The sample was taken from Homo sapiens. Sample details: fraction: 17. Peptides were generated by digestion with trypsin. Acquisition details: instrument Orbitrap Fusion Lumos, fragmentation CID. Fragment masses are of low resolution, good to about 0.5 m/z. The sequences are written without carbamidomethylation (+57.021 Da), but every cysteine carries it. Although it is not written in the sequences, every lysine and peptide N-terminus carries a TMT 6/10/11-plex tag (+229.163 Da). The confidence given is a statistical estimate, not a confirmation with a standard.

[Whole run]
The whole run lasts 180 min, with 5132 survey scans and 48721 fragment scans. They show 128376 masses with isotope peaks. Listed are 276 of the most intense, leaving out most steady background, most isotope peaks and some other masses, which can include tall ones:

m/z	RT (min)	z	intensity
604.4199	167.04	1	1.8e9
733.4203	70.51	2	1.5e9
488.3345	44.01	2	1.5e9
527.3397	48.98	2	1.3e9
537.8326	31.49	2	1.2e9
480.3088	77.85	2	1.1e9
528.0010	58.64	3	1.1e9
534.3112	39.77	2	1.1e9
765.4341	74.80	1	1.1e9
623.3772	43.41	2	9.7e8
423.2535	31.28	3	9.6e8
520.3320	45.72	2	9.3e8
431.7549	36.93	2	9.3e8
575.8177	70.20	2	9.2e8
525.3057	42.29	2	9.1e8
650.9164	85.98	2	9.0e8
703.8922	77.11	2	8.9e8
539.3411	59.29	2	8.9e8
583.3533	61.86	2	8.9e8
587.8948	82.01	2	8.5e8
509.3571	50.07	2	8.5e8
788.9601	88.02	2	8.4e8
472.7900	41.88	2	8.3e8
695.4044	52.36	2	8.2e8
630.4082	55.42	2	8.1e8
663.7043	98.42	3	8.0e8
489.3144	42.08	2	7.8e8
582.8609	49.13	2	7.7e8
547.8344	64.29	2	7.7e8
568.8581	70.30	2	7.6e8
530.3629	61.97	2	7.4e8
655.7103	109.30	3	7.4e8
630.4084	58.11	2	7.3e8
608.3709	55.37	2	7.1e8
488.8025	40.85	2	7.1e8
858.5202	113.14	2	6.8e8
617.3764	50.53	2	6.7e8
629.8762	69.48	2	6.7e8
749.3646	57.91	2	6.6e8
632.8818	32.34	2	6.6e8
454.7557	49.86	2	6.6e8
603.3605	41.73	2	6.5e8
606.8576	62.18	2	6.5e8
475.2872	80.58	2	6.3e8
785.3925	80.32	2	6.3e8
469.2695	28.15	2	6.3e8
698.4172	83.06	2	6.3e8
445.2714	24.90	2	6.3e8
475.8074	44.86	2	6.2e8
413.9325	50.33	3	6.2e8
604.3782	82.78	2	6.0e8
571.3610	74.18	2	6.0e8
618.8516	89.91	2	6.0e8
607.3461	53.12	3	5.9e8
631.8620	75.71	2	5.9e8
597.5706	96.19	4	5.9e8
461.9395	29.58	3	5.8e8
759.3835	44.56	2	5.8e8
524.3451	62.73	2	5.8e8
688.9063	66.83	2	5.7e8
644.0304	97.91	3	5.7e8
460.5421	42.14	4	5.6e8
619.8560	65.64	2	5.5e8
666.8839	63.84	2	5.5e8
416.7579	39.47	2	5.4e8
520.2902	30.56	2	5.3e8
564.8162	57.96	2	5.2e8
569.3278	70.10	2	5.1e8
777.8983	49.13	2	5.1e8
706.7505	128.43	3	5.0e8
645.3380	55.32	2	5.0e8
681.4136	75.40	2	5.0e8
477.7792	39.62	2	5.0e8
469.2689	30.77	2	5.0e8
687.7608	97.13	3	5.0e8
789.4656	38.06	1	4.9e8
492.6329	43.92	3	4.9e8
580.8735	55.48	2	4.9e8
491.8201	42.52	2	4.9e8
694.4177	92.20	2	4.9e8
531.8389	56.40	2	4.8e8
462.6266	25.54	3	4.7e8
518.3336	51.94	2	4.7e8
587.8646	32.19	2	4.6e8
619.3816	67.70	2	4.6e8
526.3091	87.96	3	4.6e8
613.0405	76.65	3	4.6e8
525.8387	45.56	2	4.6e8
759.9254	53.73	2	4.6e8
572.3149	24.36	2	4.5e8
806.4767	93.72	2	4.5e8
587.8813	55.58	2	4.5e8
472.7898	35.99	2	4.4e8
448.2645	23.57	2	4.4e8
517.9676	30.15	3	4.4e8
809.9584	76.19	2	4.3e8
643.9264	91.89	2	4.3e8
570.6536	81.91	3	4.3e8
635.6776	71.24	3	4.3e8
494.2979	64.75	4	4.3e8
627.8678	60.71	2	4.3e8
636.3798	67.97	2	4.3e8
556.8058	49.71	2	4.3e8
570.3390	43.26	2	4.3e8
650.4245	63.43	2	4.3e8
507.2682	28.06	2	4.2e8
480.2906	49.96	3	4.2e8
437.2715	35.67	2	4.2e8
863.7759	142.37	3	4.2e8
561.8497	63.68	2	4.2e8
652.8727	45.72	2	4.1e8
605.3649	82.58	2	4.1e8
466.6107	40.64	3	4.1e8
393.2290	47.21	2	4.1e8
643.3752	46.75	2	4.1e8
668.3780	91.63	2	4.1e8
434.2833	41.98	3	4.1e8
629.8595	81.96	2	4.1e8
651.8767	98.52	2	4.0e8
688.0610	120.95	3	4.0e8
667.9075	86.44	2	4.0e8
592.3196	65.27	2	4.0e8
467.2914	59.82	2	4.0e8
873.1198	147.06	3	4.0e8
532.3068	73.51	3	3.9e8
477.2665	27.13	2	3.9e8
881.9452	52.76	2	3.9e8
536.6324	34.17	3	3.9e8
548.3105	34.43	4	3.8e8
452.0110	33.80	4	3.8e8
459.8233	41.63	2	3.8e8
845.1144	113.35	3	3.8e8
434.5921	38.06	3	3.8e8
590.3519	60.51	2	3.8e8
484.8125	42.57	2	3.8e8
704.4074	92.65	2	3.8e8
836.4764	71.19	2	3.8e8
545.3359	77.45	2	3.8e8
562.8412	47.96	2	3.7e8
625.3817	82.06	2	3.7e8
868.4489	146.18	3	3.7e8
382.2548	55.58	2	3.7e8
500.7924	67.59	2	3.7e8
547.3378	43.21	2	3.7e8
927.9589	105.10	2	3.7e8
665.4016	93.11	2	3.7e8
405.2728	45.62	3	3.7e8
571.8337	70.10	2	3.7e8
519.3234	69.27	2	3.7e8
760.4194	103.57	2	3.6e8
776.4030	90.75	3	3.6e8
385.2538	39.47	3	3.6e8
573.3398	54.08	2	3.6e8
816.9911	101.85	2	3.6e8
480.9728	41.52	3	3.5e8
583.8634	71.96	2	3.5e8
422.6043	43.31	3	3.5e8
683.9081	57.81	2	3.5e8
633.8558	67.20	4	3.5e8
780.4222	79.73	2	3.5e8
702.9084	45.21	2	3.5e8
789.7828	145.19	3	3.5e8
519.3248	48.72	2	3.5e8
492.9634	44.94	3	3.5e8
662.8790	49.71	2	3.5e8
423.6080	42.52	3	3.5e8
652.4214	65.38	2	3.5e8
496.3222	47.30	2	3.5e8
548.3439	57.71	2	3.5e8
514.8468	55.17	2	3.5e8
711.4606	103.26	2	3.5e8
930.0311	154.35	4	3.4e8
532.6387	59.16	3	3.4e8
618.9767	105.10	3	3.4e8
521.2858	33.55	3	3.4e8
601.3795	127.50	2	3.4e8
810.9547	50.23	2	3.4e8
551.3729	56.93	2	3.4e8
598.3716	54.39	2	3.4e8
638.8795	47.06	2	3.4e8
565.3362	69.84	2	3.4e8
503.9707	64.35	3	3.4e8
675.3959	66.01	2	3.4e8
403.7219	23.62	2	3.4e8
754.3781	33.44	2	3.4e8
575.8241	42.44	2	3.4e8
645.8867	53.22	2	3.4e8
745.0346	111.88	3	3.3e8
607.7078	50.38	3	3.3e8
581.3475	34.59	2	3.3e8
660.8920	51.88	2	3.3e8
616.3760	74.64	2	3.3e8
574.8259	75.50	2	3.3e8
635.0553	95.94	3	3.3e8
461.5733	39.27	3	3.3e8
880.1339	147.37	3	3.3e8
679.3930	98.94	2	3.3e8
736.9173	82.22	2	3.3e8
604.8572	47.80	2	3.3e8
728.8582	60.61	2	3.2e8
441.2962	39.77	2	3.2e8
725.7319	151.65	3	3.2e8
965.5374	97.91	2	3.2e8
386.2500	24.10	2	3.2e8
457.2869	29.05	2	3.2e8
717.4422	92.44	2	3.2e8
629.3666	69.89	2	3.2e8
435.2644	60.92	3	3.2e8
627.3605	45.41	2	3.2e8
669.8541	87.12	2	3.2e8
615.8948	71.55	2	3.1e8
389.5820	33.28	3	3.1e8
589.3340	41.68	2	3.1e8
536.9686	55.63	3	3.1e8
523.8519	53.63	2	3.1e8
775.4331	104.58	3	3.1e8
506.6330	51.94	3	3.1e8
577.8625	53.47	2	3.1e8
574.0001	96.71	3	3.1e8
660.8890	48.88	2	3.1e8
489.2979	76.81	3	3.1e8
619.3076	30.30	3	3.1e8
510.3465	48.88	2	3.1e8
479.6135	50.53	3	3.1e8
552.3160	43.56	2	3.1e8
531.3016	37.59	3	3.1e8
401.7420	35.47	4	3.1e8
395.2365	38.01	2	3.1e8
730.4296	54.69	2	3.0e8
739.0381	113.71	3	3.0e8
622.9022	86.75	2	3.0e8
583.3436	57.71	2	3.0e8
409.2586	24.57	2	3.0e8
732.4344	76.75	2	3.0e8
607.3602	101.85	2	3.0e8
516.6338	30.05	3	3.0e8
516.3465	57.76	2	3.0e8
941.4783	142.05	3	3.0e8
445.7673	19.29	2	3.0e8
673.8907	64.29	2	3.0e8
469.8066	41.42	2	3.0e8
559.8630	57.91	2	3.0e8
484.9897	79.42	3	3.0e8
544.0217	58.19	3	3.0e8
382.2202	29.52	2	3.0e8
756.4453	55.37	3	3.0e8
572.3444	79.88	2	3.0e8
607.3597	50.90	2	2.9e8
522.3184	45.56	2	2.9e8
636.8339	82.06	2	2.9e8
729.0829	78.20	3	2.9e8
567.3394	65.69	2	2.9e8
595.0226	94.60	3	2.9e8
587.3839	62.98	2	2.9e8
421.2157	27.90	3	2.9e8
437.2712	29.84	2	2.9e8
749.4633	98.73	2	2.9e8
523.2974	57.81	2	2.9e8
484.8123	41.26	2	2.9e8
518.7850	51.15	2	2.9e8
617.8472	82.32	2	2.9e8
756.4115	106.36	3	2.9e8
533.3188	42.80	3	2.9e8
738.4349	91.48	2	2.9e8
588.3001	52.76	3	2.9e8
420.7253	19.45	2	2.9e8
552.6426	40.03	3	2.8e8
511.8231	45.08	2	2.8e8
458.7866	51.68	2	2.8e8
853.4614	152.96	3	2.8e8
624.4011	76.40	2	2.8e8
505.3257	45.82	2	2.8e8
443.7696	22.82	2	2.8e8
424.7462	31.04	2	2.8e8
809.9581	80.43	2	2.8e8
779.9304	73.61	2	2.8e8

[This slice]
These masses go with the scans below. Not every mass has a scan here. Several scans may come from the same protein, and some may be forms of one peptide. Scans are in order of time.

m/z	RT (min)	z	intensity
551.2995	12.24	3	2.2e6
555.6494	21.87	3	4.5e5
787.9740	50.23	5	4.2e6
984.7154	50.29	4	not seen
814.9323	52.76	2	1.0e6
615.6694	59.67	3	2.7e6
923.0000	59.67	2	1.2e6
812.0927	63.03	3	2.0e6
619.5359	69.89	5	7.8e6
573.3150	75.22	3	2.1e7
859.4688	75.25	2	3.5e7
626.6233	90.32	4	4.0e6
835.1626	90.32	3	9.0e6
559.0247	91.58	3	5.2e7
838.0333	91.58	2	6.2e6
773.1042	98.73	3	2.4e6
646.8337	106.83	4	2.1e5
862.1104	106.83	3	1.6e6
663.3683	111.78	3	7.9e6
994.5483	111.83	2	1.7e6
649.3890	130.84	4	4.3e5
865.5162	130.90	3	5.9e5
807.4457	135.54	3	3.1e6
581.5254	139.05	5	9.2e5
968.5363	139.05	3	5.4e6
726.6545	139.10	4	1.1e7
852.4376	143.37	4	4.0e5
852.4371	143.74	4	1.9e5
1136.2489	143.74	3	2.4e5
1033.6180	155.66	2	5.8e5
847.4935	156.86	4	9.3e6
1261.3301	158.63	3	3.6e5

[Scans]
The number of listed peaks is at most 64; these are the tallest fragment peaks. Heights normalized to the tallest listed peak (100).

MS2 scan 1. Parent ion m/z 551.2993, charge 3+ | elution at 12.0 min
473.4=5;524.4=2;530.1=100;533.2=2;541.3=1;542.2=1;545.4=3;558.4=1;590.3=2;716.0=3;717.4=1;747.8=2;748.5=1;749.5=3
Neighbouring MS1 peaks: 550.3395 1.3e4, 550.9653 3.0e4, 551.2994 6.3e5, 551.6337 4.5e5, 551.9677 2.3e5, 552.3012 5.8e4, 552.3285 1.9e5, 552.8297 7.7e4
Assigned peaks: 545.4 -> precursor-H2O+++
Sequence: SREQM(+15.99)SSQPK - 0.60
Protein: Anamorsin (CIAPIN1, Q6FI81), if the peptide is right

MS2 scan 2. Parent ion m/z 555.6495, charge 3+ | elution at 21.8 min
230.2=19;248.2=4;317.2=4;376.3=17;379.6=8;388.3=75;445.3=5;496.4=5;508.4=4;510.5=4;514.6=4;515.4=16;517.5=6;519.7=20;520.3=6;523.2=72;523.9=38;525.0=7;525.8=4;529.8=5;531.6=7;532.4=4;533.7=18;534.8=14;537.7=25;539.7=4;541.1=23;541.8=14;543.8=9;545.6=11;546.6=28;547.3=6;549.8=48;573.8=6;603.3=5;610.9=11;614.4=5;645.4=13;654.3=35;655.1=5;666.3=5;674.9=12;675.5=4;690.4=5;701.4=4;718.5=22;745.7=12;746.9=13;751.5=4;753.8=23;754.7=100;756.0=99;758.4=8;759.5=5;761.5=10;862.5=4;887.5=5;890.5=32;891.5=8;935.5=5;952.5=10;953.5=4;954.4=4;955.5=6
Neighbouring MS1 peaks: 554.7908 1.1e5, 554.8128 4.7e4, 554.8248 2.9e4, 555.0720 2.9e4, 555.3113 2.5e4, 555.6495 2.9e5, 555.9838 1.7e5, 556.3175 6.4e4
Assigned peaks: 376.3 -> y1+, 718.5 -> y4+, 388.3 -> y5++, 610.9 -> y10++, 674.9 -> y11++, 317.2 -> b1+, 445.3 -> b2+, 603.3 -> b4+, 690.4 -> b5+, 761.5 -> b6+, 890.5 -> b7+, 645.4 -> b11++, 515.4 -> y2-NH3+, 614.4 -> y3-NH3+, 701.4 -> y4-NH3+, 758.4 -> y5-NH3+, 549.8 -> precursor-H2O+++, 759.5 -> y5-NH3+ M+1, 891.5 -> b7+ M+1
Sequence: SQGTSAEGSVRK - 0.99
Protein: Golgin subfamily A member 3 (GOLGA3, Q08378)

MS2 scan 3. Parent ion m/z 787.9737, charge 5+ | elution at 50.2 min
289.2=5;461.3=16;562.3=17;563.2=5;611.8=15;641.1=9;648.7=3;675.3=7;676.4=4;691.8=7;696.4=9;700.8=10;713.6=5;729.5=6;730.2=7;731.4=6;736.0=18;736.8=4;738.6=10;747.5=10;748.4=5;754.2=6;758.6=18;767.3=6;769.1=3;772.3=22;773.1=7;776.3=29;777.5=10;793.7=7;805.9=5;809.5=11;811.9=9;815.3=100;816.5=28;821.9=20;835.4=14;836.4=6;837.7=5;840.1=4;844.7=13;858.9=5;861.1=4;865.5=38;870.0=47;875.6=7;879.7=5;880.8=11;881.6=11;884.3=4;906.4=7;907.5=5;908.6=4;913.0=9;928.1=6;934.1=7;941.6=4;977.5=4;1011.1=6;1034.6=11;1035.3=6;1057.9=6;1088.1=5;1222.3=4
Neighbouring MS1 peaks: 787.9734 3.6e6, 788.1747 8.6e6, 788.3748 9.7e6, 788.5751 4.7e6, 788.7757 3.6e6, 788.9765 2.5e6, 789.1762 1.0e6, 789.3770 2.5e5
Assigned peaks: 289.2 -> y2+, 461.3 -> y4+, 562.3 -> y5+, 675.3 -> y6+, 835.4 -> y7+, 906.4 -> y8+, 977.5 -> y9+, 747.5 -> y14++, 729.5 -> b3+, 641.1 -> b8++, 1222.3 -> b17++, 815.3 -> b17+++, 1034.6 -> b24+++, 563.2 -> y5+ M+1, 836.4 -> y7+ M+1, 907.5 -> y8+ M+1
Sequence: KAAEAHVDAHYYEQNEQPTGTCAACITGDNR - 0.99
Protein: Adenosine kinase (ADK, P55263)

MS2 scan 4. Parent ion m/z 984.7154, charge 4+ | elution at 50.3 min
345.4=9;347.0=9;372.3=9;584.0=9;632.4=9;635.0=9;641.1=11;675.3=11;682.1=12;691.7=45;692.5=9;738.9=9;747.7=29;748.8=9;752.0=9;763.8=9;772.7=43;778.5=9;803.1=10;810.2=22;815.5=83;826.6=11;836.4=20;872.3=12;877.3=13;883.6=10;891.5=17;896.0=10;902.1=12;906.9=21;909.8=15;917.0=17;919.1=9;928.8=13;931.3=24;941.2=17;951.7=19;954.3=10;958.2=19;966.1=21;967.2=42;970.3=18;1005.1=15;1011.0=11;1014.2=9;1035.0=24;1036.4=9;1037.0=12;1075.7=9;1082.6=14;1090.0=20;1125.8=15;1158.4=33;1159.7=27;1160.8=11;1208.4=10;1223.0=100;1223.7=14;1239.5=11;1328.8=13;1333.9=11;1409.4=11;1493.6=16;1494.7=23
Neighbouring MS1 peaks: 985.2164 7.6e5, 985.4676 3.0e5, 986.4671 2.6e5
The same neutral mass as scan 3, in a different charge state and at about the same time. Shared peaks include scan 3's b8++, b17+++ and y6+.
Assigned peaks: 675.3 -> y6+, 1493.6 -> y14+, 1328.8 -> y23++, 641.1 -> b8++, 826.6 -> b11++, 1158.4 -> b16++, 772.7 -> b16+++, 815.5 -> b17+++, 1011.0 -> b23+++, 1125.8 -> b26+++
Sequence: KAAEAHVDAHYYEQNEQPTGTCAACITGDNR - 0.75
Protein: Adenosine kinase (ADK, P55263), if the peptide is right

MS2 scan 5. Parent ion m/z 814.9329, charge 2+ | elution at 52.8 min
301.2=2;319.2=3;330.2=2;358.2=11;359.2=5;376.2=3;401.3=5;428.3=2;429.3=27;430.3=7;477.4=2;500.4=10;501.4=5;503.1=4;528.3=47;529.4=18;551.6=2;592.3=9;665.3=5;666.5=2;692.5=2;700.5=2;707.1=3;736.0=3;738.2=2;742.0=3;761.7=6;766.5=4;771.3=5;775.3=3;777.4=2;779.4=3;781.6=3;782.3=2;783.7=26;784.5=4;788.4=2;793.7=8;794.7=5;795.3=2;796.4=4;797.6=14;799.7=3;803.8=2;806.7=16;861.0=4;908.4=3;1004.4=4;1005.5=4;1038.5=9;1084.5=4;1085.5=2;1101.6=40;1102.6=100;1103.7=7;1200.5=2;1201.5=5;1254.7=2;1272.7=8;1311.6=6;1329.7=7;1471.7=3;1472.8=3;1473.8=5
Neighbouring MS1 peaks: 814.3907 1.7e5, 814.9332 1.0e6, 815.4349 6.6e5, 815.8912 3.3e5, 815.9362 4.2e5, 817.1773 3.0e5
Assigned peaks: 319.2 -> y3+, 1004.4 -> y10+, 1101.6 -> y11+, 1200.5 -> y12+, 358.2 -> b1+, 429.3 -> b2+, 528.3 -> b3+, 301.2 -> y3-H2O+, 665.3 -> y6-NH3+, 1084.5 -> y11-NH3+, 1254.7 -> y13-NH3+, 330.2 -> a1+, 401.3 -> a2+, 500.4 -> a3+, 430.3 -> b2+ M+1, 529.4 -> b3+ M+1, 666.5 -> y6-NH3+ M+1, 1085.5 -> y11-NH3+ M+1
Sequence: QAVPPPAGFTDSGR - 0.90
Protein: Tubulin polyglutamylase complex subunit 1 (TPGS1, Q6ZTW0)

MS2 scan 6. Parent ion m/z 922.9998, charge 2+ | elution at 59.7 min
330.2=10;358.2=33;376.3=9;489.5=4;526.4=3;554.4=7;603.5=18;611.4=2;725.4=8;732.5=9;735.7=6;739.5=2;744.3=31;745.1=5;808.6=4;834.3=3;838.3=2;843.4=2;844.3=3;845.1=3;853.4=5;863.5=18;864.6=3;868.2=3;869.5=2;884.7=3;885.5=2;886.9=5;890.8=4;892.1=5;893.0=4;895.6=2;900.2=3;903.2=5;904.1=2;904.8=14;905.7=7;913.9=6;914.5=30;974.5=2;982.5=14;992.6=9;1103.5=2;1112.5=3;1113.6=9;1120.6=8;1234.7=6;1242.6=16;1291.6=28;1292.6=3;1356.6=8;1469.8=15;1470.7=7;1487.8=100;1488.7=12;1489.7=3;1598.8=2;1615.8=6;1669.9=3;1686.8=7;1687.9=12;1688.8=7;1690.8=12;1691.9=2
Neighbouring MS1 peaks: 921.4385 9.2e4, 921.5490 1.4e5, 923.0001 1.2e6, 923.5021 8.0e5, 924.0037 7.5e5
Assigned peaks: 376.3 -> y1+, 603.5 -> y3+, 732.5 -> y4+, 863.5 -> y5+, 992.6 -> y6+, 1120.6 -> y7+, 1234.7 -> y8+, 1291.6 -> y9+, 1487.8 -> y11+, 744.3 -> y11++, 358.2 -> b1+, 554.4 -> b3+, 611.4 -> b4+, 725.4 -> b5+, 853.4 -> b6+, 982.5 -> b7+, 1113.6 -> b8+, 1242.6 -> b9+, 1356.6 -> b10+, 1469.8 -> b11+, 974.5 -> y6-H2O+, 1103.5 -> y7-NH3+, 330.2 -> a1+, 526.4 -> a3+, 864.6 -> y5+ M+1, 1292.6 -> y9+ M+1, 1488.7 -> y11+ M+1
Sequence: QPVGNQEMENLK - 0.99
Protein: Golgin subfamily A member 3 (GOLGA3, Q08378)

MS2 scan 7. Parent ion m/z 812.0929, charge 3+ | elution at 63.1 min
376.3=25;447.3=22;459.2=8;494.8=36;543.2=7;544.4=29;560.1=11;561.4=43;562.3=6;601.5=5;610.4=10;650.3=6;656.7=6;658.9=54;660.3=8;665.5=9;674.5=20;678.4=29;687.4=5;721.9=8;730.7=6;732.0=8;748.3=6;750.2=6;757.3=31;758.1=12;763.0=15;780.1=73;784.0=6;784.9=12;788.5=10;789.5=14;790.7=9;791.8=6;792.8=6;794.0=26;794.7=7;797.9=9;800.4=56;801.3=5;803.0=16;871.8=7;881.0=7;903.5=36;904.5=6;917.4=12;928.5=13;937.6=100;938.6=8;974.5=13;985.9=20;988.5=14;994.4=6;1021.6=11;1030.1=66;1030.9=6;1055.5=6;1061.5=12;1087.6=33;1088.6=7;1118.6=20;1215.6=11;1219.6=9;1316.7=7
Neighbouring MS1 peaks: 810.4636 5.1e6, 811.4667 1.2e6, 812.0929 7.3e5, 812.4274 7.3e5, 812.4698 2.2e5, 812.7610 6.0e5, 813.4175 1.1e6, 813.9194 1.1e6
Assigned peaks: 376.3 -> y1+, 447.3 -> y2+, 561.4 -> y3+, 674.5 -> y4+, 788.5 -> y5+, 903.5 -> y6+, 974.5 -> y7+, 1061.5 -> y8+, 1118.6 -> y9+, 560.1 -> y9++, 1219.6 -> y10+, 610.4 -> y10++, 660.3 -> b4+, 789.5 -> b5+, 917.4 -> b6+, 988.5 -> b7+, 494.8 -> b7++, 1087.6 -> b8+, 1215.6 -> b9+, 1316.7 -> b10+, 658.9 -> b10++, 687.4 -> b11++, 881.0 -> b15++, 994.4 -> b17++, 1030.1 -> b18++, 601.5 -> y10-H2O++, 665.5 -> y11-H2O++, 678.4 -> b11-H2O++, 721.9 -> b12-H2O++, 757.3 -> b13-H2O++, 544.4 -> y3-NH3+ or b8++, 928.5 -> b16-H2O++ or y16-H2O++, 937.6 -> y16++ or b16++, 562.3 -> y3+ M+1, 904.5 -> y6+ M+1, 1088.6 -> b8+ M+1
Sequence: SPM(+15.99)VEQAVQTGSADNLNAK - 0.99
Protein: Protein LSM14 homolog B (LSM14B, Q9BX40)

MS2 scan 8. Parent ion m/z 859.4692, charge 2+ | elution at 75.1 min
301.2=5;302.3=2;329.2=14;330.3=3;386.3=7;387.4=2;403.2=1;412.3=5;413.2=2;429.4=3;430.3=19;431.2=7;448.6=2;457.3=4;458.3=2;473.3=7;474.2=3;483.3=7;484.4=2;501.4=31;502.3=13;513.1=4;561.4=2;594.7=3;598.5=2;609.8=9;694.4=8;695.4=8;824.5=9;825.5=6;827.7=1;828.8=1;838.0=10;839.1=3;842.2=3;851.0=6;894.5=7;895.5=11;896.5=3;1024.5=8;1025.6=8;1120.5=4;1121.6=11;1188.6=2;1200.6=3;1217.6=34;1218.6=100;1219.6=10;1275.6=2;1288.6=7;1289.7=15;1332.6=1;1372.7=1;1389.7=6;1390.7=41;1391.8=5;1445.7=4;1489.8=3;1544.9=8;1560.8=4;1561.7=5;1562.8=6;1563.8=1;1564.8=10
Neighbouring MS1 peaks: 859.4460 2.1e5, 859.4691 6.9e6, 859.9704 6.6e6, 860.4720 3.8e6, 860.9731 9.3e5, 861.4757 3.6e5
Assigned peaks: 694.4 -> y6+, 894.5 -> y8+, 1120.5 -> y10+, 1217.6 -> y11+, 609.8 -> y11++, 1288.6 -> y12+, 1389.7 -> y13+, 329.2 -> b1+, 430.3 -> b2+, 501.4 -> b3+, 824.5 -> b6+, 895.5 -> b7+, 1024.5 -> b8+, 1200.6 -> y11-NH3+, 1372.7 -> y13-NH3+, 412.3 -> b2-H2O+, 483.3 -> b3-H2O+, 301.2 -> a1+, 473.3 -> a3+, 431.2 -> b2+ M+1, 484.4 -> b3-H2O+ M+1, 502.3 -> b3+ M+1, 825.5 -> b6+ M+1, 896.5 -> b7+ M+1
Sequence: VTAPPEAEYSGLVR - 0.99
Protein: Integrin alpha-5 (ITGA5, P08648)

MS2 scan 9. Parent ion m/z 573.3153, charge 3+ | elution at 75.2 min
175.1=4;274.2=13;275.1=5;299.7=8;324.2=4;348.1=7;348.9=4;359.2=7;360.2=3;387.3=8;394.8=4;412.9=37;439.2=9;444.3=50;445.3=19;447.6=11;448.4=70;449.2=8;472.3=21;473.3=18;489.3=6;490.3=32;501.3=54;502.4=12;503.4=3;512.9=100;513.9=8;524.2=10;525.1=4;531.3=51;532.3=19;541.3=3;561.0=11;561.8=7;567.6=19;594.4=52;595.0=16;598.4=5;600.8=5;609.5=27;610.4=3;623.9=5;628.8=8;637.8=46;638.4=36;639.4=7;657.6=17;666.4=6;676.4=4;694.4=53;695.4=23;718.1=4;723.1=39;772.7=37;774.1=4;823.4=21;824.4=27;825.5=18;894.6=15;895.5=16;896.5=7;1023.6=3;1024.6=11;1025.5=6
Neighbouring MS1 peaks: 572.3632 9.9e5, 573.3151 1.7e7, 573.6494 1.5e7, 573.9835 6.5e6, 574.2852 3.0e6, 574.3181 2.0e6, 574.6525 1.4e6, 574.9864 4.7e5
Same neutral mass as scan 8, in a different charge state and at about the same time. Shared peaks include scan 8's b3+, b6+, b7+, b8+, y6+, y8+ and y11++.
Assigned peaks: 175.1 -> y1+, 274.2 -> y2+, 387.3 -> y3+, 444.3 -> y4+, 531.3 -> y5+, 694.4 -> y6+, 823.4 -> y7+, 894.6 -> y8+, 447.6 -> y8++, 1023.6 -> y9+, 561.0 -> y10++, 609.5 -> y11++, 501.3 -> b3+, 598.4 -> b4+, 824.4 -> b6+, 895.5 -> b7+, 448.4 -> b7++, 1024.6 -> b8+, 512.9 -> b8++, 594.4 -> b9++, 637.8 -> b10++, 666.4 -> b11++, 723.1 -> b12++, 772.7 -> b13++, 676.4 -> y6-H2O+, 657.6 -> b11-H2O++, 567.6 -> precursor-H2O+++, 445.3 -> y4+ M+1, 502.4 -> b3+ M+1, 532.3 -> y5+ M+1, 825.5 -> b6+ M+1, 896.5 -> b7+ M+1, 1025.5 -> b8+ M+1
Sequence: VTAPPEAEYSGLVR - 0.99
Protein: Integrin alpha-5 (ITGA5, P08648)

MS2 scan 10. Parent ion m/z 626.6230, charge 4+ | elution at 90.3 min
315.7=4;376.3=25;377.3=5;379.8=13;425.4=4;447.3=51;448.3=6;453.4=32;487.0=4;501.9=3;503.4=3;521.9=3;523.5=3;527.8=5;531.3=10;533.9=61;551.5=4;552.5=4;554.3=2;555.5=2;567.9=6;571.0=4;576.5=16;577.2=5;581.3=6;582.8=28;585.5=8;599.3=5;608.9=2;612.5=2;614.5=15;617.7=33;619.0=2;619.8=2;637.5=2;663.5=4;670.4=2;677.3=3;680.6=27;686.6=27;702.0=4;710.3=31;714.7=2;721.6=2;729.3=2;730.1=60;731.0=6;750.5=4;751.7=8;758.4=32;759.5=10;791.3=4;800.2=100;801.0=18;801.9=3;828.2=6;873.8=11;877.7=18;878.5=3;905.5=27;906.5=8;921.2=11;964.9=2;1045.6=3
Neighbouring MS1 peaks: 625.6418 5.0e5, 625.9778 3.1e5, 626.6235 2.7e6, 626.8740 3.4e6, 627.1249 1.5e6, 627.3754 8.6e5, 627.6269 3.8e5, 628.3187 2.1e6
Assigned peaks: 376.3 -> y1+, 447.3 -> y2+, 576.5 -> y3+, 663.5 -> y4+, 750.5 -> y5+, 1045.6 -> y8+, 523.5 -> y8++, 702.0 -> y9++, 751.7 -> y10++, 800.2 -> y11++, 533.9 -> y11+++, 873.8 -> y12++, 582.8 -> y12+++, 531.3 -> b3+, 758.4 -> b5+, 379.8 -> b5++, 905.5 -> b6+, 453.4 -> b6++, 551.5 -> b8++, 730.1 -> b9++, 828.2 -> b11++, 877.7 -> b12++, 921.2 -> b13++, 503.4 -> a3+, 377.3 -> y1+ M+1, 448.3 -> y2+ M+1, 759.5 -> b5+ M+1, 906.5 -> b6+ M+1
Sequence: ATEVQFPVKPVVSSEAK - 0.99
Protein: Serine/threonine-protein kinase tousled-like 1 (TLK1, Q9UKI8)

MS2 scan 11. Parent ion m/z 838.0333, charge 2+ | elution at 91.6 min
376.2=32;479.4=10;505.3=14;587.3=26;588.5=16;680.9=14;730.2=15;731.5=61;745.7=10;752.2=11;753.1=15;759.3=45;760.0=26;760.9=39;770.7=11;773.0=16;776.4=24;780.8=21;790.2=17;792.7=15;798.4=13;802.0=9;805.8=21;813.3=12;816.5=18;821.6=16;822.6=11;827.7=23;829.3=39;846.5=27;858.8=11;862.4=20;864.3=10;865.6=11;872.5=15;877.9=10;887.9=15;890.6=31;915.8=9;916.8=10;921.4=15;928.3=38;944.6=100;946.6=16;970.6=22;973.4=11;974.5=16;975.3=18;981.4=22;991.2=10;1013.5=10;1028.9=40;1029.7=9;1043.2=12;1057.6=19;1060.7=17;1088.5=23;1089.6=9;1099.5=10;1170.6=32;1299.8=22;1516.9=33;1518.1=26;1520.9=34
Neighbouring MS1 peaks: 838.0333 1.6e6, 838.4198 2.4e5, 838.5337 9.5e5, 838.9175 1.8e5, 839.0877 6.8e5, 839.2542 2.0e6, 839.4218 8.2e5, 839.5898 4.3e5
Assigned peaks: 376.2 -> y1+, 505.3 -> y2+, 731.5 -> y4+, 846.5 -> y5+, 975.3 -> y6+, 1088.5 -> y7+, 587.3 -> b1+, 944.6 -> b4+, 1057.6 -> b5+, 1170.6 -> b6+, 1299.8 -> b7+, 829.3 -> precursor-H2O++, 1089.6 -> y7+ M+1
Sequence: KLEDLLEK - 0.99
Protein: Negative elongation factor B (NELFB, Q8WX92)

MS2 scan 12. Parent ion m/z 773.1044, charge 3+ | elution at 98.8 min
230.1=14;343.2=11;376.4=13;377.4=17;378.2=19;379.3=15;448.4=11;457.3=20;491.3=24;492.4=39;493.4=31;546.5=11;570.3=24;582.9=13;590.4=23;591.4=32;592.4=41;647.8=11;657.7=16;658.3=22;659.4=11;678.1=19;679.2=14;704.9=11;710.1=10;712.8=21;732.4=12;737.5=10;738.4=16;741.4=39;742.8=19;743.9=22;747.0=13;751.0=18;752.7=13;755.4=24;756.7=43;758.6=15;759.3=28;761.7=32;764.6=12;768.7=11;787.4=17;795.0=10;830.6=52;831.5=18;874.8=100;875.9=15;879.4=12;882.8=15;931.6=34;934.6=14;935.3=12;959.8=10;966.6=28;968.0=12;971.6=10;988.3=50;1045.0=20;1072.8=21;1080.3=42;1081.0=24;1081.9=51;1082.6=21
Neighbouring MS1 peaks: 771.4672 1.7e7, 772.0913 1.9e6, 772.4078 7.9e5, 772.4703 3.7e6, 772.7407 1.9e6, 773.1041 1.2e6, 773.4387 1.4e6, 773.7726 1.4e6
Assigned peaks: 492.4 -> y8++, 768.7 -> y14++, 874.8 -> y16++, 959.8 -> y18++, 988.3 -> y19++, 343.2 -> b1+, 457.3 -> b3+, 570.3 -> b4+, 966.6 -> b8+, 582.9 -> b10++
Sequence: LGGIPDALPTVAAPRPVCQR - 0.90
Protein: Programmed cell death protein 2-like (PDCD2L, Q9BRP1)

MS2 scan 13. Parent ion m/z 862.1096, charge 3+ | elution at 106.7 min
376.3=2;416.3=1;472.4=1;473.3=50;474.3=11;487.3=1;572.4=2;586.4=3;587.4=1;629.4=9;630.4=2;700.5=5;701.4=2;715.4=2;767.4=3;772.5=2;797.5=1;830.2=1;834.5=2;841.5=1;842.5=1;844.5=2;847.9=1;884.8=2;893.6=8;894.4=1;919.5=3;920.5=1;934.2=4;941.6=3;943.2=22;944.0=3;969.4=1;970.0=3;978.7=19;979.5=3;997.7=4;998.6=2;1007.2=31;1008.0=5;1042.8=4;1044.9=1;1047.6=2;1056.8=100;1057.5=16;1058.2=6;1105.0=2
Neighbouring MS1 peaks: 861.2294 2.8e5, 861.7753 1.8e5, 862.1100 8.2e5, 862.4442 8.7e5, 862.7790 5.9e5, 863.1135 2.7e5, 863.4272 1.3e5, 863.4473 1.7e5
Assigned peaks: 376.3 -> y1+, 473.3 -> y2+, 572.4 -> y3+, 629.4 -> y4+, 700.5 -> y5+, 586.4 -> b4+, 919.5 -> b7+, 893.6 -> b15++, 943.2 -> b16++, 978.7 -> b17++, 1007.2 -> b18++, 1056.8 -> b19++, 1047.6 -> b19-H2O++, 474.3 -> y2+ M+1, 587.4 -> b4+ M+1, 630.4 -> y4+ M+1, 701.4 -> y5+ M+1, 920.5 -> b7+ M+1
Sequence: SVAVGEFSGDDTEDFVAGVPK - 0.99
Protein: Integrin alpha-5 (ITGA5, P08648)

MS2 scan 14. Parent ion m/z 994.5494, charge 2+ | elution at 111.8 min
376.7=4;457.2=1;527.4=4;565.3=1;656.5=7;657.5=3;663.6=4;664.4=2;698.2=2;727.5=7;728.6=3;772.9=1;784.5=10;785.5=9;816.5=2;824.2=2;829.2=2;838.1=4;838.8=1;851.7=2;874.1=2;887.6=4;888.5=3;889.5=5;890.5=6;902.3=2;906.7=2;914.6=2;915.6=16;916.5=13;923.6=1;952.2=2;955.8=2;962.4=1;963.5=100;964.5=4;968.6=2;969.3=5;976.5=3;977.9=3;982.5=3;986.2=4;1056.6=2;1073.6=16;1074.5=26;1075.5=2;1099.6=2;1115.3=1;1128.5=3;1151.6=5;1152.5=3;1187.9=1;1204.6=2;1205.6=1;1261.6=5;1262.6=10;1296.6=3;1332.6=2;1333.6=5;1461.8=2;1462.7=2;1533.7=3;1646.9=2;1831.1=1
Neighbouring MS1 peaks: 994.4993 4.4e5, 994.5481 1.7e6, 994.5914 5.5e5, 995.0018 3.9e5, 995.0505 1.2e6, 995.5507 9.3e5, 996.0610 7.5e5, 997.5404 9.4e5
Assigned peaks: 663.6 -> y3+, 889.5 -> y5+, 976.5 -> y6+, 1073.6 -> y7+, 1204.6 -> y8+, 1261.6 -> y9+, 1332.6 -> y10+, 527.4 -> b3+, 656.5 -> b4+, 727.5 -> b5+, 784.5 -> b6+, 915.6 -> b7+, 1099.6 -> b9+, 1056.6 -> y7-NH3+, 887.6 -> a7+, 657.5 -> b4+ M+1, 664.4 -> y3+ M+1, 728.6 -> b5+ M+1, 1205.6 -> y8+ M+1
Sequence: LLAEAGMPSPEWTK - 0.99
Protein: Pseudouridylate synthase TRUB1 (TRUB1, Q8WWH5)

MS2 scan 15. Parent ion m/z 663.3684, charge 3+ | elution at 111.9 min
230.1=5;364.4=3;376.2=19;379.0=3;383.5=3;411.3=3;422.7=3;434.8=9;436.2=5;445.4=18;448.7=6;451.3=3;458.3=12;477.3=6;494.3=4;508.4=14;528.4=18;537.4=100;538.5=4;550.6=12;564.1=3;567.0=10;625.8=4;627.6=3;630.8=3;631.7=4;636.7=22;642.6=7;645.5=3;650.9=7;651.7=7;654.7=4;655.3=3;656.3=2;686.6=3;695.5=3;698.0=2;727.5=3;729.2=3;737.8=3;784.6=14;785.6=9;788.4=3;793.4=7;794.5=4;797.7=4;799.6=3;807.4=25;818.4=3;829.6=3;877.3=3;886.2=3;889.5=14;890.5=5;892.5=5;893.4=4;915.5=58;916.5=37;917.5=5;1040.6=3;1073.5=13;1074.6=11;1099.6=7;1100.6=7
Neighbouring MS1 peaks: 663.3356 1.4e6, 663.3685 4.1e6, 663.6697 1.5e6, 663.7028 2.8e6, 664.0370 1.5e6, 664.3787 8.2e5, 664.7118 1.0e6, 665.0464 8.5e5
Same neutral mass as scan 14, at another charge and at about the same time. Recurring here: scan 14's b5+, b6+, b7+, b9+, y5+ and y7+.
Assigned peaks: 376.2 -> y1+, 477.3 -> y2+, 889.5 -> y5+, 445.4 -> y5++, 1073.5 -> y7+, 537.4 -> y7++, 727.5 -> b5+, 784.6 -> b6+, 915.5 -> b7+, 458.3 -> b7++, 1099.6 -> b9+, 550.6 -> b9++, 807.4 -> b13++, 645.5 -> y3-H2O+, 528.4 -> y7-H2O++, 785.6 -> b6+ M+1, 890.5 -> y5+ M+1, 916.5 -> b7+ M+1
Sequence: LLAEAGMPSPEWTK - 0.99
Protein: Pseudouridylate synthase TRUB1 (TRUB1, Q8WWH5)

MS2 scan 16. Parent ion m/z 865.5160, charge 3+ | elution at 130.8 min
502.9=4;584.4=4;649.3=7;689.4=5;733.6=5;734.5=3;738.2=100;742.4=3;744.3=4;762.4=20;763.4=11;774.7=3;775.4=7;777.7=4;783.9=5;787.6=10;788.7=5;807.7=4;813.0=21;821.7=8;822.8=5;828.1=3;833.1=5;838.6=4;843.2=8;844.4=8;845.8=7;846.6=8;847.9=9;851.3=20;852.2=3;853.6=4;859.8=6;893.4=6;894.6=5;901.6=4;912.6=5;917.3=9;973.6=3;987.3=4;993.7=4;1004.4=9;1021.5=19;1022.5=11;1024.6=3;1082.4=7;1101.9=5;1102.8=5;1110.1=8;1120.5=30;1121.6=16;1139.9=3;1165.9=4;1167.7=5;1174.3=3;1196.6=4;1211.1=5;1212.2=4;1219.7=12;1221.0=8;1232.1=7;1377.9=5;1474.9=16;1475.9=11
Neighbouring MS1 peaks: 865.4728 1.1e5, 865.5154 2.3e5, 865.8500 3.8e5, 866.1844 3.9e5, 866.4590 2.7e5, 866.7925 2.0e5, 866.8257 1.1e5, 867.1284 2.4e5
Assigned peaks: 733.6 -> y2+, 846.6 -> y3+, 1167.7 -> y6+, 584.4 -> y6++, 1377.9 -> y8+, 689.4 -> y8++, 1474.9 -> y9+, 738.2 -> y9++, 787.6 -> y10++, 851.3 -> y11++, 917.3 -> y12++, 973.6 -> y13++, 649.3 -> b4+, 762.4 -> b5+, 893.4 -> b6+, 1021.5 -> b7+, 1120.5 -> b8+, 1004.4 -> b7-NH3+, 1110.1 -> b16++ or y16++, 763.4 -> b5+ M+1, 1022.5 -> b7+ M+1, 1121.6 -> b8+ M+1, 1475.9 -> y9+ M+1
Sequence: FTGNIMQVPPLYSALKK - 0.99
Protein: Pseudouridylate synthase TRUB1 (TRUB1, Q8WWH5)

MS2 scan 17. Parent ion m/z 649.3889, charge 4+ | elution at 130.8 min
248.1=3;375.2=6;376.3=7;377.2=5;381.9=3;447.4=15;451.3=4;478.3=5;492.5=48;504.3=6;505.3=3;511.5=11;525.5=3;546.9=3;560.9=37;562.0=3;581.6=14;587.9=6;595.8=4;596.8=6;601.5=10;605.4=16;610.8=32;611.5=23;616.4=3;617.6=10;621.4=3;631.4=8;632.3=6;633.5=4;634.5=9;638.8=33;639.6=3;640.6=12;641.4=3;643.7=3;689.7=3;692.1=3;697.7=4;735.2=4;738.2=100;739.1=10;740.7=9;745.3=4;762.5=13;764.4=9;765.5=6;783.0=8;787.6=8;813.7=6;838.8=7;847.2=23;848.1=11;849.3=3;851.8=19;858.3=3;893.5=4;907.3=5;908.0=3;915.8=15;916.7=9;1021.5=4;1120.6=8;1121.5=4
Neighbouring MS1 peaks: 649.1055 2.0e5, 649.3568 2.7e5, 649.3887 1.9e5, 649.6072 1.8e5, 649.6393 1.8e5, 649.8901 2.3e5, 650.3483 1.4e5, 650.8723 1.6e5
Same neutral mass as scan 16, in a different charge state and at about the same time. Recurring here: that scan's b5+, b6+, b7+, b8+, y8++, y9++, y10++ and y11++.
Assigned peaks: 376.3 -> y1+, 689.7 -> y8++, 738.2 -> y9++, 492.5 -> y9+++, 787.6 -> y10++, 851.8 -> y11++, 478.3 -> b2+, 762.5 -> b5+, 893.5 -> b6+, 447.4 -> b6++, 1021.5 -> b7+, 511.5 -> b7++, 1120.6 -> b8+, 560.9 -> b8++, 631.4 -> b4-H2O+, 1121.5 -> b8+ M+1
Sequence: FTGNIMQVPPLYSALKK - 0.99
Protein: Pseudouridylate synthase TRUB1 (TRUB1, Q8WWH5)

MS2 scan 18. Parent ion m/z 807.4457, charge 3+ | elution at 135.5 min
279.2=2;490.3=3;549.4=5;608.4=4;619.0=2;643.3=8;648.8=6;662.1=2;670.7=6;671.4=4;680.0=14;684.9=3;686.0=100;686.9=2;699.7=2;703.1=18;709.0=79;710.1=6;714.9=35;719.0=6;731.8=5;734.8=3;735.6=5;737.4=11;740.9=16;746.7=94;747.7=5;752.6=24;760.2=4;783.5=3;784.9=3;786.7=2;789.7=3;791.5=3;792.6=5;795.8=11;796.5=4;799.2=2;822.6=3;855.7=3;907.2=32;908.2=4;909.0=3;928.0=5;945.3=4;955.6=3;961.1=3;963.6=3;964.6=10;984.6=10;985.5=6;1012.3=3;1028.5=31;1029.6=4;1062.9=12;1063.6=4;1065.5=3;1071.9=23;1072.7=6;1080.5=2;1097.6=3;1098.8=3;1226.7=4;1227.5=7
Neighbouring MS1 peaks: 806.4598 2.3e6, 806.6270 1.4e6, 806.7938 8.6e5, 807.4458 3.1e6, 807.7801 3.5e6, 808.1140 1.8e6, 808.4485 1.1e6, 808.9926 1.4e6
Assigned peaks: 279.2 -> y2+, 608.4 -> y5+, 719.0 -> y10++, 984.6 -> b6+, 1097.6 -> b7+, 907.2 -> b11++, 1028.5 -> b13++, 1071.9 -> b14++, 1062.9 -> b14-H2O++, 985.5 -> b6+ M+1
Sequence: LVVEWQLQDDKNQSLF - 0.99
Protein: NPC intracellular cholesterol transporter 2 (NPC2, P61916)

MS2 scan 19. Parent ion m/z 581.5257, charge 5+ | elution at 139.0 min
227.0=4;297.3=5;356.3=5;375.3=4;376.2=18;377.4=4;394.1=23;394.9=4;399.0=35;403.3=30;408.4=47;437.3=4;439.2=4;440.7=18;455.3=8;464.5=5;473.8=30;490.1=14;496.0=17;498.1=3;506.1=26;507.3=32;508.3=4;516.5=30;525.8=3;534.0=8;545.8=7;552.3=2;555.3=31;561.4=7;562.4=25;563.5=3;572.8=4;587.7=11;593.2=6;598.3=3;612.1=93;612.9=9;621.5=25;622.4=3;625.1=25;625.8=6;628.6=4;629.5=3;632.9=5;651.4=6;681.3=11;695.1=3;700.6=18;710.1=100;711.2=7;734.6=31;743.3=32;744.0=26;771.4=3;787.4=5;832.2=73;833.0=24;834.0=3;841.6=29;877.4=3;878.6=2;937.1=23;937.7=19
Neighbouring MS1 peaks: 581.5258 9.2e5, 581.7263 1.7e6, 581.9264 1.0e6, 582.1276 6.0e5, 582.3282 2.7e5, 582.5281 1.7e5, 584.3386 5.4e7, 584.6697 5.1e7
Assigned peaks: 376.2 -> y1+, 593.2 -> y3+, 403.3 -> y5++, 516.5 -> y7++, 621.5 -> y9++, 743.3 -> y11++, 841.6 -> y13++, 562.4 -> b9++, 612.1 -> b10++, 710.1 -> b12++, 832.2 -> b14++, 937.1 -> b16++, 787.4 -> y5-H2O+, 377.4 -> y1+ M+1
Sequence: AVVHGILM(+15.99)GVPVPFPIPEPDGCK - 0.99
Protein: NPC intracellular cholesterol transporter 2 (NPC2, P61916)

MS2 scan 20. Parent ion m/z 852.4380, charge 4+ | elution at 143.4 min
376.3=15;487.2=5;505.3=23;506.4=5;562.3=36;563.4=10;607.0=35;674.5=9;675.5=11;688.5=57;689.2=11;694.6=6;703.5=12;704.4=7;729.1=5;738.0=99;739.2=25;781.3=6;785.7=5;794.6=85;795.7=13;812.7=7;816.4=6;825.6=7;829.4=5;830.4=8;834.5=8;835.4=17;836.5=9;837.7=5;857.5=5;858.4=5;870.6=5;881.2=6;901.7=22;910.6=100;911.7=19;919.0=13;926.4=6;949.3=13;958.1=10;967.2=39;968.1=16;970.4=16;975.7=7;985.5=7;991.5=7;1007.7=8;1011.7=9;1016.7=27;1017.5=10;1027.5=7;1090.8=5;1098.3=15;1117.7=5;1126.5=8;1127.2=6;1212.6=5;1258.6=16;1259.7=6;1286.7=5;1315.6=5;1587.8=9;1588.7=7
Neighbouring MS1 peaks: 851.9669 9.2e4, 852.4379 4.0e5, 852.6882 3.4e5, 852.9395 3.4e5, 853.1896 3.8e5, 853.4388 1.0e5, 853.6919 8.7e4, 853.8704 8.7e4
Assigned peaks: 376.3 -> y1+, 505.3 -> y2+, 562.3 -> y3+, 675.5 -> y4+, 835.4 -> y5+, 991.5 -> y7+, 910.6 -> y15++, 967.2 -> y16++, 1016.7 -> y17++, 1098.3 -> y18++, 1126.5 -> y19++, 857.5 -> b5+, 970.4 -> b6+, 1027.5 -> b7+, 1212.6 -> b9+, 607.0 -> b9++, 688.5 -> b10++, 738.0 -> b11++, 1587.8 -> b12+, 794.6 -> b12++, 1286.7 -> b22++, 901.7 -> y15-H2O++, 958.1 -> y16-H2O++, 1117.7 -> y19-H2O++, 829.4 -> a5+, 506.4 -> y2+ M+1, 563.4 -> y3+ M+1, 836.5 -> y5+ M+1, 1588.7 -> b12+ M+1
Sequence: TFDTYIGQGYVIPGM(+15.99)DEGLLGVCIGEK - 0.98
Protein: Peptidyl-prolyl cis-trans isomerase FKBP9 (FKBP9, O95302)

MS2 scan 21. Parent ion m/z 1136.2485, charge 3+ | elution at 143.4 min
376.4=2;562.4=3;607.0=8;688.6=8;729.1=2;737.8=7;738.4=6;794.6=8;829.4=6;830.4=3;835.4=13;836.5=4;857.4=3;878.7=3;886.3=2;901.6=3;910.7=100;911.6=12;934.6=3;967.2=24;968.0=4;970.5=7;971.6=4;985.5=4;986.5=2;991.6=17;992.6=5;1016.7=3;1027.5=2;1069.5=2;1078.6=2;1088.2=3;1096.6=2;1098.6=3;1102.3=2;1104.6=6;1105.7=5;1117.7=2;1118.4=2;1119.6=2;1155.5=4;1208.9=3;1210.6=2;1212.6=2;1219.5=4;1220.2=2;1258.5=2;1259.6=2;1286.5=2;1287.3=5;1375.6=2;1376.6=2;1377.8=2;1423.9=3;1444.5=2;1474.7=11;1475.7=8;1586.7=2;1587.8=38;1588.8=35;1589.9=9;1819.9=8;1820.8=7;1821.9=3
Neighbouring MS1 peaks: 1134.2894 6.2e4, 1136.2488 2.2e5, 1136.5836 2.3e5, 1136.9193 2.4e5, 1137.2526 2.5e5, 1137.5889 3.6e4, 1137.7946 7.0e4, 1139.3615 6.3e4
The same neutral mass as scan 20, in a different charge state and at about the same time. Recurring here: that scan's b12+, b12++, y3+, y5+, y7+, y15++, y16++ and y17++.
Assigned peaks: 562.4 -> y3+, 835.4 -> y5+, 934.6 -> y6+, 991.6 -> y7+, 1104.6 -> y8+, 1819.9 -> y15+, 910.7 -> y15++, 967.2 -> y16++, 1016.7 -> y17++, 857.4 -> b5+, 970.5 -> b6+, 1027.5 -> b7+, 1155.5 -> b8+, 1212.6 -> b9+, 607.0 -> b9++, 1375.6 -> b10+, 688.6 -> b10++, 1474.7 -> b11+, 1587.8 -> b12+, 794.6 -> b12++, 829.4 -> a5+, 836.5 -> y5+ M+1, 971.6 -> b6+ M+1, 992.6 -> y7+ M+1, 1105.7 -> y8+ M+1, 1376.6 -> b10+ M+1, 1475.7 -> b11+ M+1, 1588.8 -> b12+ M+1, 1820.8 -> y15+ M+1
Sequence: TFDTYIGQGYVIPGM(+15.99)DEGLLGVCIGEK - 0.98
Protein: Peptidyl-prolyl cis-trans isomerase FKBP9 (FKBP9, O95302)

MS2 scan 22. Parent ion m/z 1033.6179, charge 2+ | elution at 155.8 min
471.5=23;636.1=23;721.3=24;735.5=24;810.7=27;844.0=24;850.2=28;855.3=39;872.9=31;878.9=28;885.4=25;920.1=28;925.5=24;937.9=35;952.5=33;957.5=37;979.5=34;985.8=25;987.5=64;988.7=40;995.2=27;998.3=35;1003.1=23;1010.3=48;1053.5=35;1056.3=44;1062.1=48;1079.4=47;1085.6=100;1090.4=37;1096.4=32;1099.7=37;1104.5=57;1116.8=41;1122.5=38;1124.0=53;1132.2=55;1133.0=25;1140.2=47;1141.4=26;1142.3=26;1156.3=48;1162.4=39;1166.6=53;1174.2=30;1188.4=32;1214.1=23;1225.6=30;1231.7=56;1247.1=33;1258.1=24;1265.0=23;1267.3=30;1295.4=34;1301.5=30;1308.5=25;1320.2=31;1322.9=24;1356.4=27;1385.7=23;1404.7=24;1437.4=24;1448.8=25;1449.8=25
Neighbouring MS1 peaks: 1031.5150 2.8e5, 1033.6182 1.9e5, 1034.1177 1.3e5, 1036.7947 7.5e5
Assigned peaks: 1188.4 -> y9+, 1448.8 -> y11+, 979.5 -> b7+, 471.5 -> b3+ or y2-H2O+, 1449.8 -> y11+ M+1
Sequence: IAGFFLTVSPESVLK - 0.45
Protein: Adenosine kinase (ADK, P55263), if the peptide is right

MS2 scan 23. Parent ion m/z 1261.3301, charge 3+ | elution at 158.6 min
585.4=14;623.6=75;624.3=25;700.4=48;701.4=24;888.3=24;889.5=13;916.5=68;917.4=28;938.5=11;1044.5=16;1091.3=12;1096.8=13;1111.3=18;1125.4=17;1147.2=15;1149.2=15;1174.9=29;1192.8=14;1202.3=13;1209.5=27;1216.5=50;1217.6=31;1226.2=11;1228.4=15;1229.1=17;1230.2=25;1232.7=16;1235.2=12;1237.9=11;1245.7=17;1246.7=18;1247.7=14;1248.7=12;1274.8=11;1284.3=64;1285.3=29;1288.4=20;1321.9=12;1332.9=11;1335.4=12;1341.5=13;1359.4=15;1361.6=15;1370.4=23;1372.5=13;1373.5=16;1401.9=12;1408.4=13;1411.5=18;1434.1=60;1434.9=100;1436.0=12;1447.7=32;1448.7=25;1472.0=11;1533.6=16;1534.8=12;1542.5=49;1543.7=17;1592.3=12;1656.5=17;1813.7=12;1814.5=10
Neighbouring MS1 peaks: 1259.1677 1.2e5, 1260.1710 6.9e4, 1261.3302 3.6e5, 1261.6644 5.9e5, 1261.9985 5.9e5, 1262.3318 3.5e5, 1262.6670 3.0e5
Assigned peaks: 888.3 -> y7+, 1245.7 -> y8+, 623.6 -> y8++, 1447.7 -> y10+, 1096.8 -> y17++, 1125.4 -> y18++, 1174.9 -> y19++, 1341.5 -> y22++, 1434.1 -> y25++, 585.4 -> b3+, 700.4 -> b4+, 916.5 -> b6+, 1044.5 -> b8+, 1216.5 -> b10+, 1434.9 -> b12+, 1533.6 -> b13+, 701.4 -> b4+ M+1, 889.5 -> y7+ M+1, 917.4 -> b6+ M+1, 1217.6 -> b10+ M+1, 1436.0 -> b12+ M+1, 1448.7 -> y10+ M+1, 1534.8 -> b13+ M+1
Sequence: EIIDTN(+0.98)GAGDAFVGGFLSQLVSDKPLTECIR - 0.55
Protein: Adenosine kinase (ADK, P55263), if the peptide is right

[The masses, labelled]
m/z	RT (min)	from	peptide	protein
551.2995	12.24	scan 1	SREQM(+15.99)SSQPK (uncertain)	CIAPIN1, if the peptide is right
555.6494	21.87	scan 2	SQGTSAEGSVRK	GOLGA3
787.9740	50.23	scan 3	KAAEAHVDAHYYEQNEQPTGTCAACITGDNR	ADK
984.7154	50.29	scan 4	KAAEAHVDAHYYEQNEQPTGTCAACITGDNR (uncertain)	ADK, if the peptide is right
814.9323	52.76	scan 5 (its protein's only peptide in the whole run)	QAVPPPAGFTDSGR	TPGS1 (rests on one peptide)
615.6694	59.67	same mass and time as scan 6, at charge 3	QPVGNQEMENLK	GOLGA3
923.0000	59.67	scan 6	QPVGNQEMENLK	GOLGA3
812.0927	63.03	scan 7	SPM(+15.99)VEQAVQTGSADNLNAK	LSM14B
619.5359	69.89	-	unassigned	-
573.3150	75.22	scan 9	VTAPPEAEYSGLVR	ITGA5
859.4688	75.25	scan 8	VTAPPEAEYSGLVR	ITGA5
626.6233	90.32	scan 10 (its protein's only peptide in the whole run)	ATEVQFPVKPVVSSEAK	TLK1 (rests on one peptide)
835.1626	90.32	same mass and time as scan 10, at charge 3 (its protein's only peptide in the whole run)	ATEVQFPVKPVVSSEAK	TLK1 (rests on one peptide)
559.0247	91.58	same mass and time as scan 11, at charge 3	KLEDLLEK	NELFB
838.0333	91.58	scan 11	KLEDLLEK	NELFB
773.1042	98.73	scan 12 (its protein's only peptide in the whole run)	LGGIPDALPTVAAPRPVCQR	PDCD2L (rests on one peptide)
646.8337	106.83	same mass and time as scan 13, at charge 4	SVAVGEFSGDDTEDFVAGVPK	ITGA5
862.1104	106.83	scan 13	SVAVGEFSGDDTEDFVAGVPK	ITGA5
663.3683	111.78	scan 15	LLAEAGMPSPEWTK	TRUB1
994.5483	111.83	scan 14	LLAEAGMPSPEWTK	TRUB1
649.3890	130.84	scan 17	FTGNIMQVPPLYSALKK	TRUB1
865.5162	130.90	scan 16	FTGNIMQVPPLYSALKK	TRUB1
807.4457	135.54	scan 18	LVVEWQLQDDKNQSLF	NPC2
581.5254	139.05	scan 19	AVVHGILM(+15.99)GVPVPFPIPEPDGCK	NPC2
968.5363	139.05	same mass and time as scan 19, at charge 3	AVVHGILM(+15.99)GVPVPFPIPEPDGCK	NPC2
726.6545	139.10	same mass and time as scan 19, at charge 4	AVVHGILM(+15.99)GVPVPFPIPEPDGCK	NPC2
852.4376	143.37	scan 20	TFDTYIGQGYVIPGM(+15.99)DEGLLGVCIGEK	FKBP9
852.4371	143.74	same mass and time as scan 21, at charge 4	TFDTYIGQGYVIPGM(+15.99)DEGLLGVCIGEK	FKBP9
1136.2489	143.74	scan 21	TFDTYIGQGYVIPGM(+15.99)DEGLLGVCIGEK	FKBP9
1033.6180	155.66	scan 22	IAGFFLTVSPESVLK (only a guess)	ADK, if the peptide is right
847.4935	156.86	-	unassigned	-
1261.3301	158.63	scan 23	EIIDTN(+0.98)GAGDAFVGGFLSQLVSDKPLTECIR (uncertain)	ADK, if the peptide is right

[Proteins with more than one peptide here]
- Scans 2 and 6: 2 peptides of Golgin subfamily A member 3 (GOLGA3, Q08378). These scans cover residues 107-118 and 1279-1290 of its 1498 residues.
- Scans 8, 9 and 13: 2 peptides of Integrin alpha-5 (ITGA5, P08648). These scans cover residues 275-295 and 695-708 of its 1049 residues.
- Scans 14, 15, 16 and 17: 2 peptides of Pseudouridylate synthase TRUB1 (TRUB1, Q8WWH5). These scans cover residues 93-106 and 189-205 of its 349 residues.
- Scans 18 and 19: 2 peptides of NPC intracellular cholesterol transporter 2 (NPC2, P61916). These scans cover residues 72-94 and 124-139 of its 151 residues.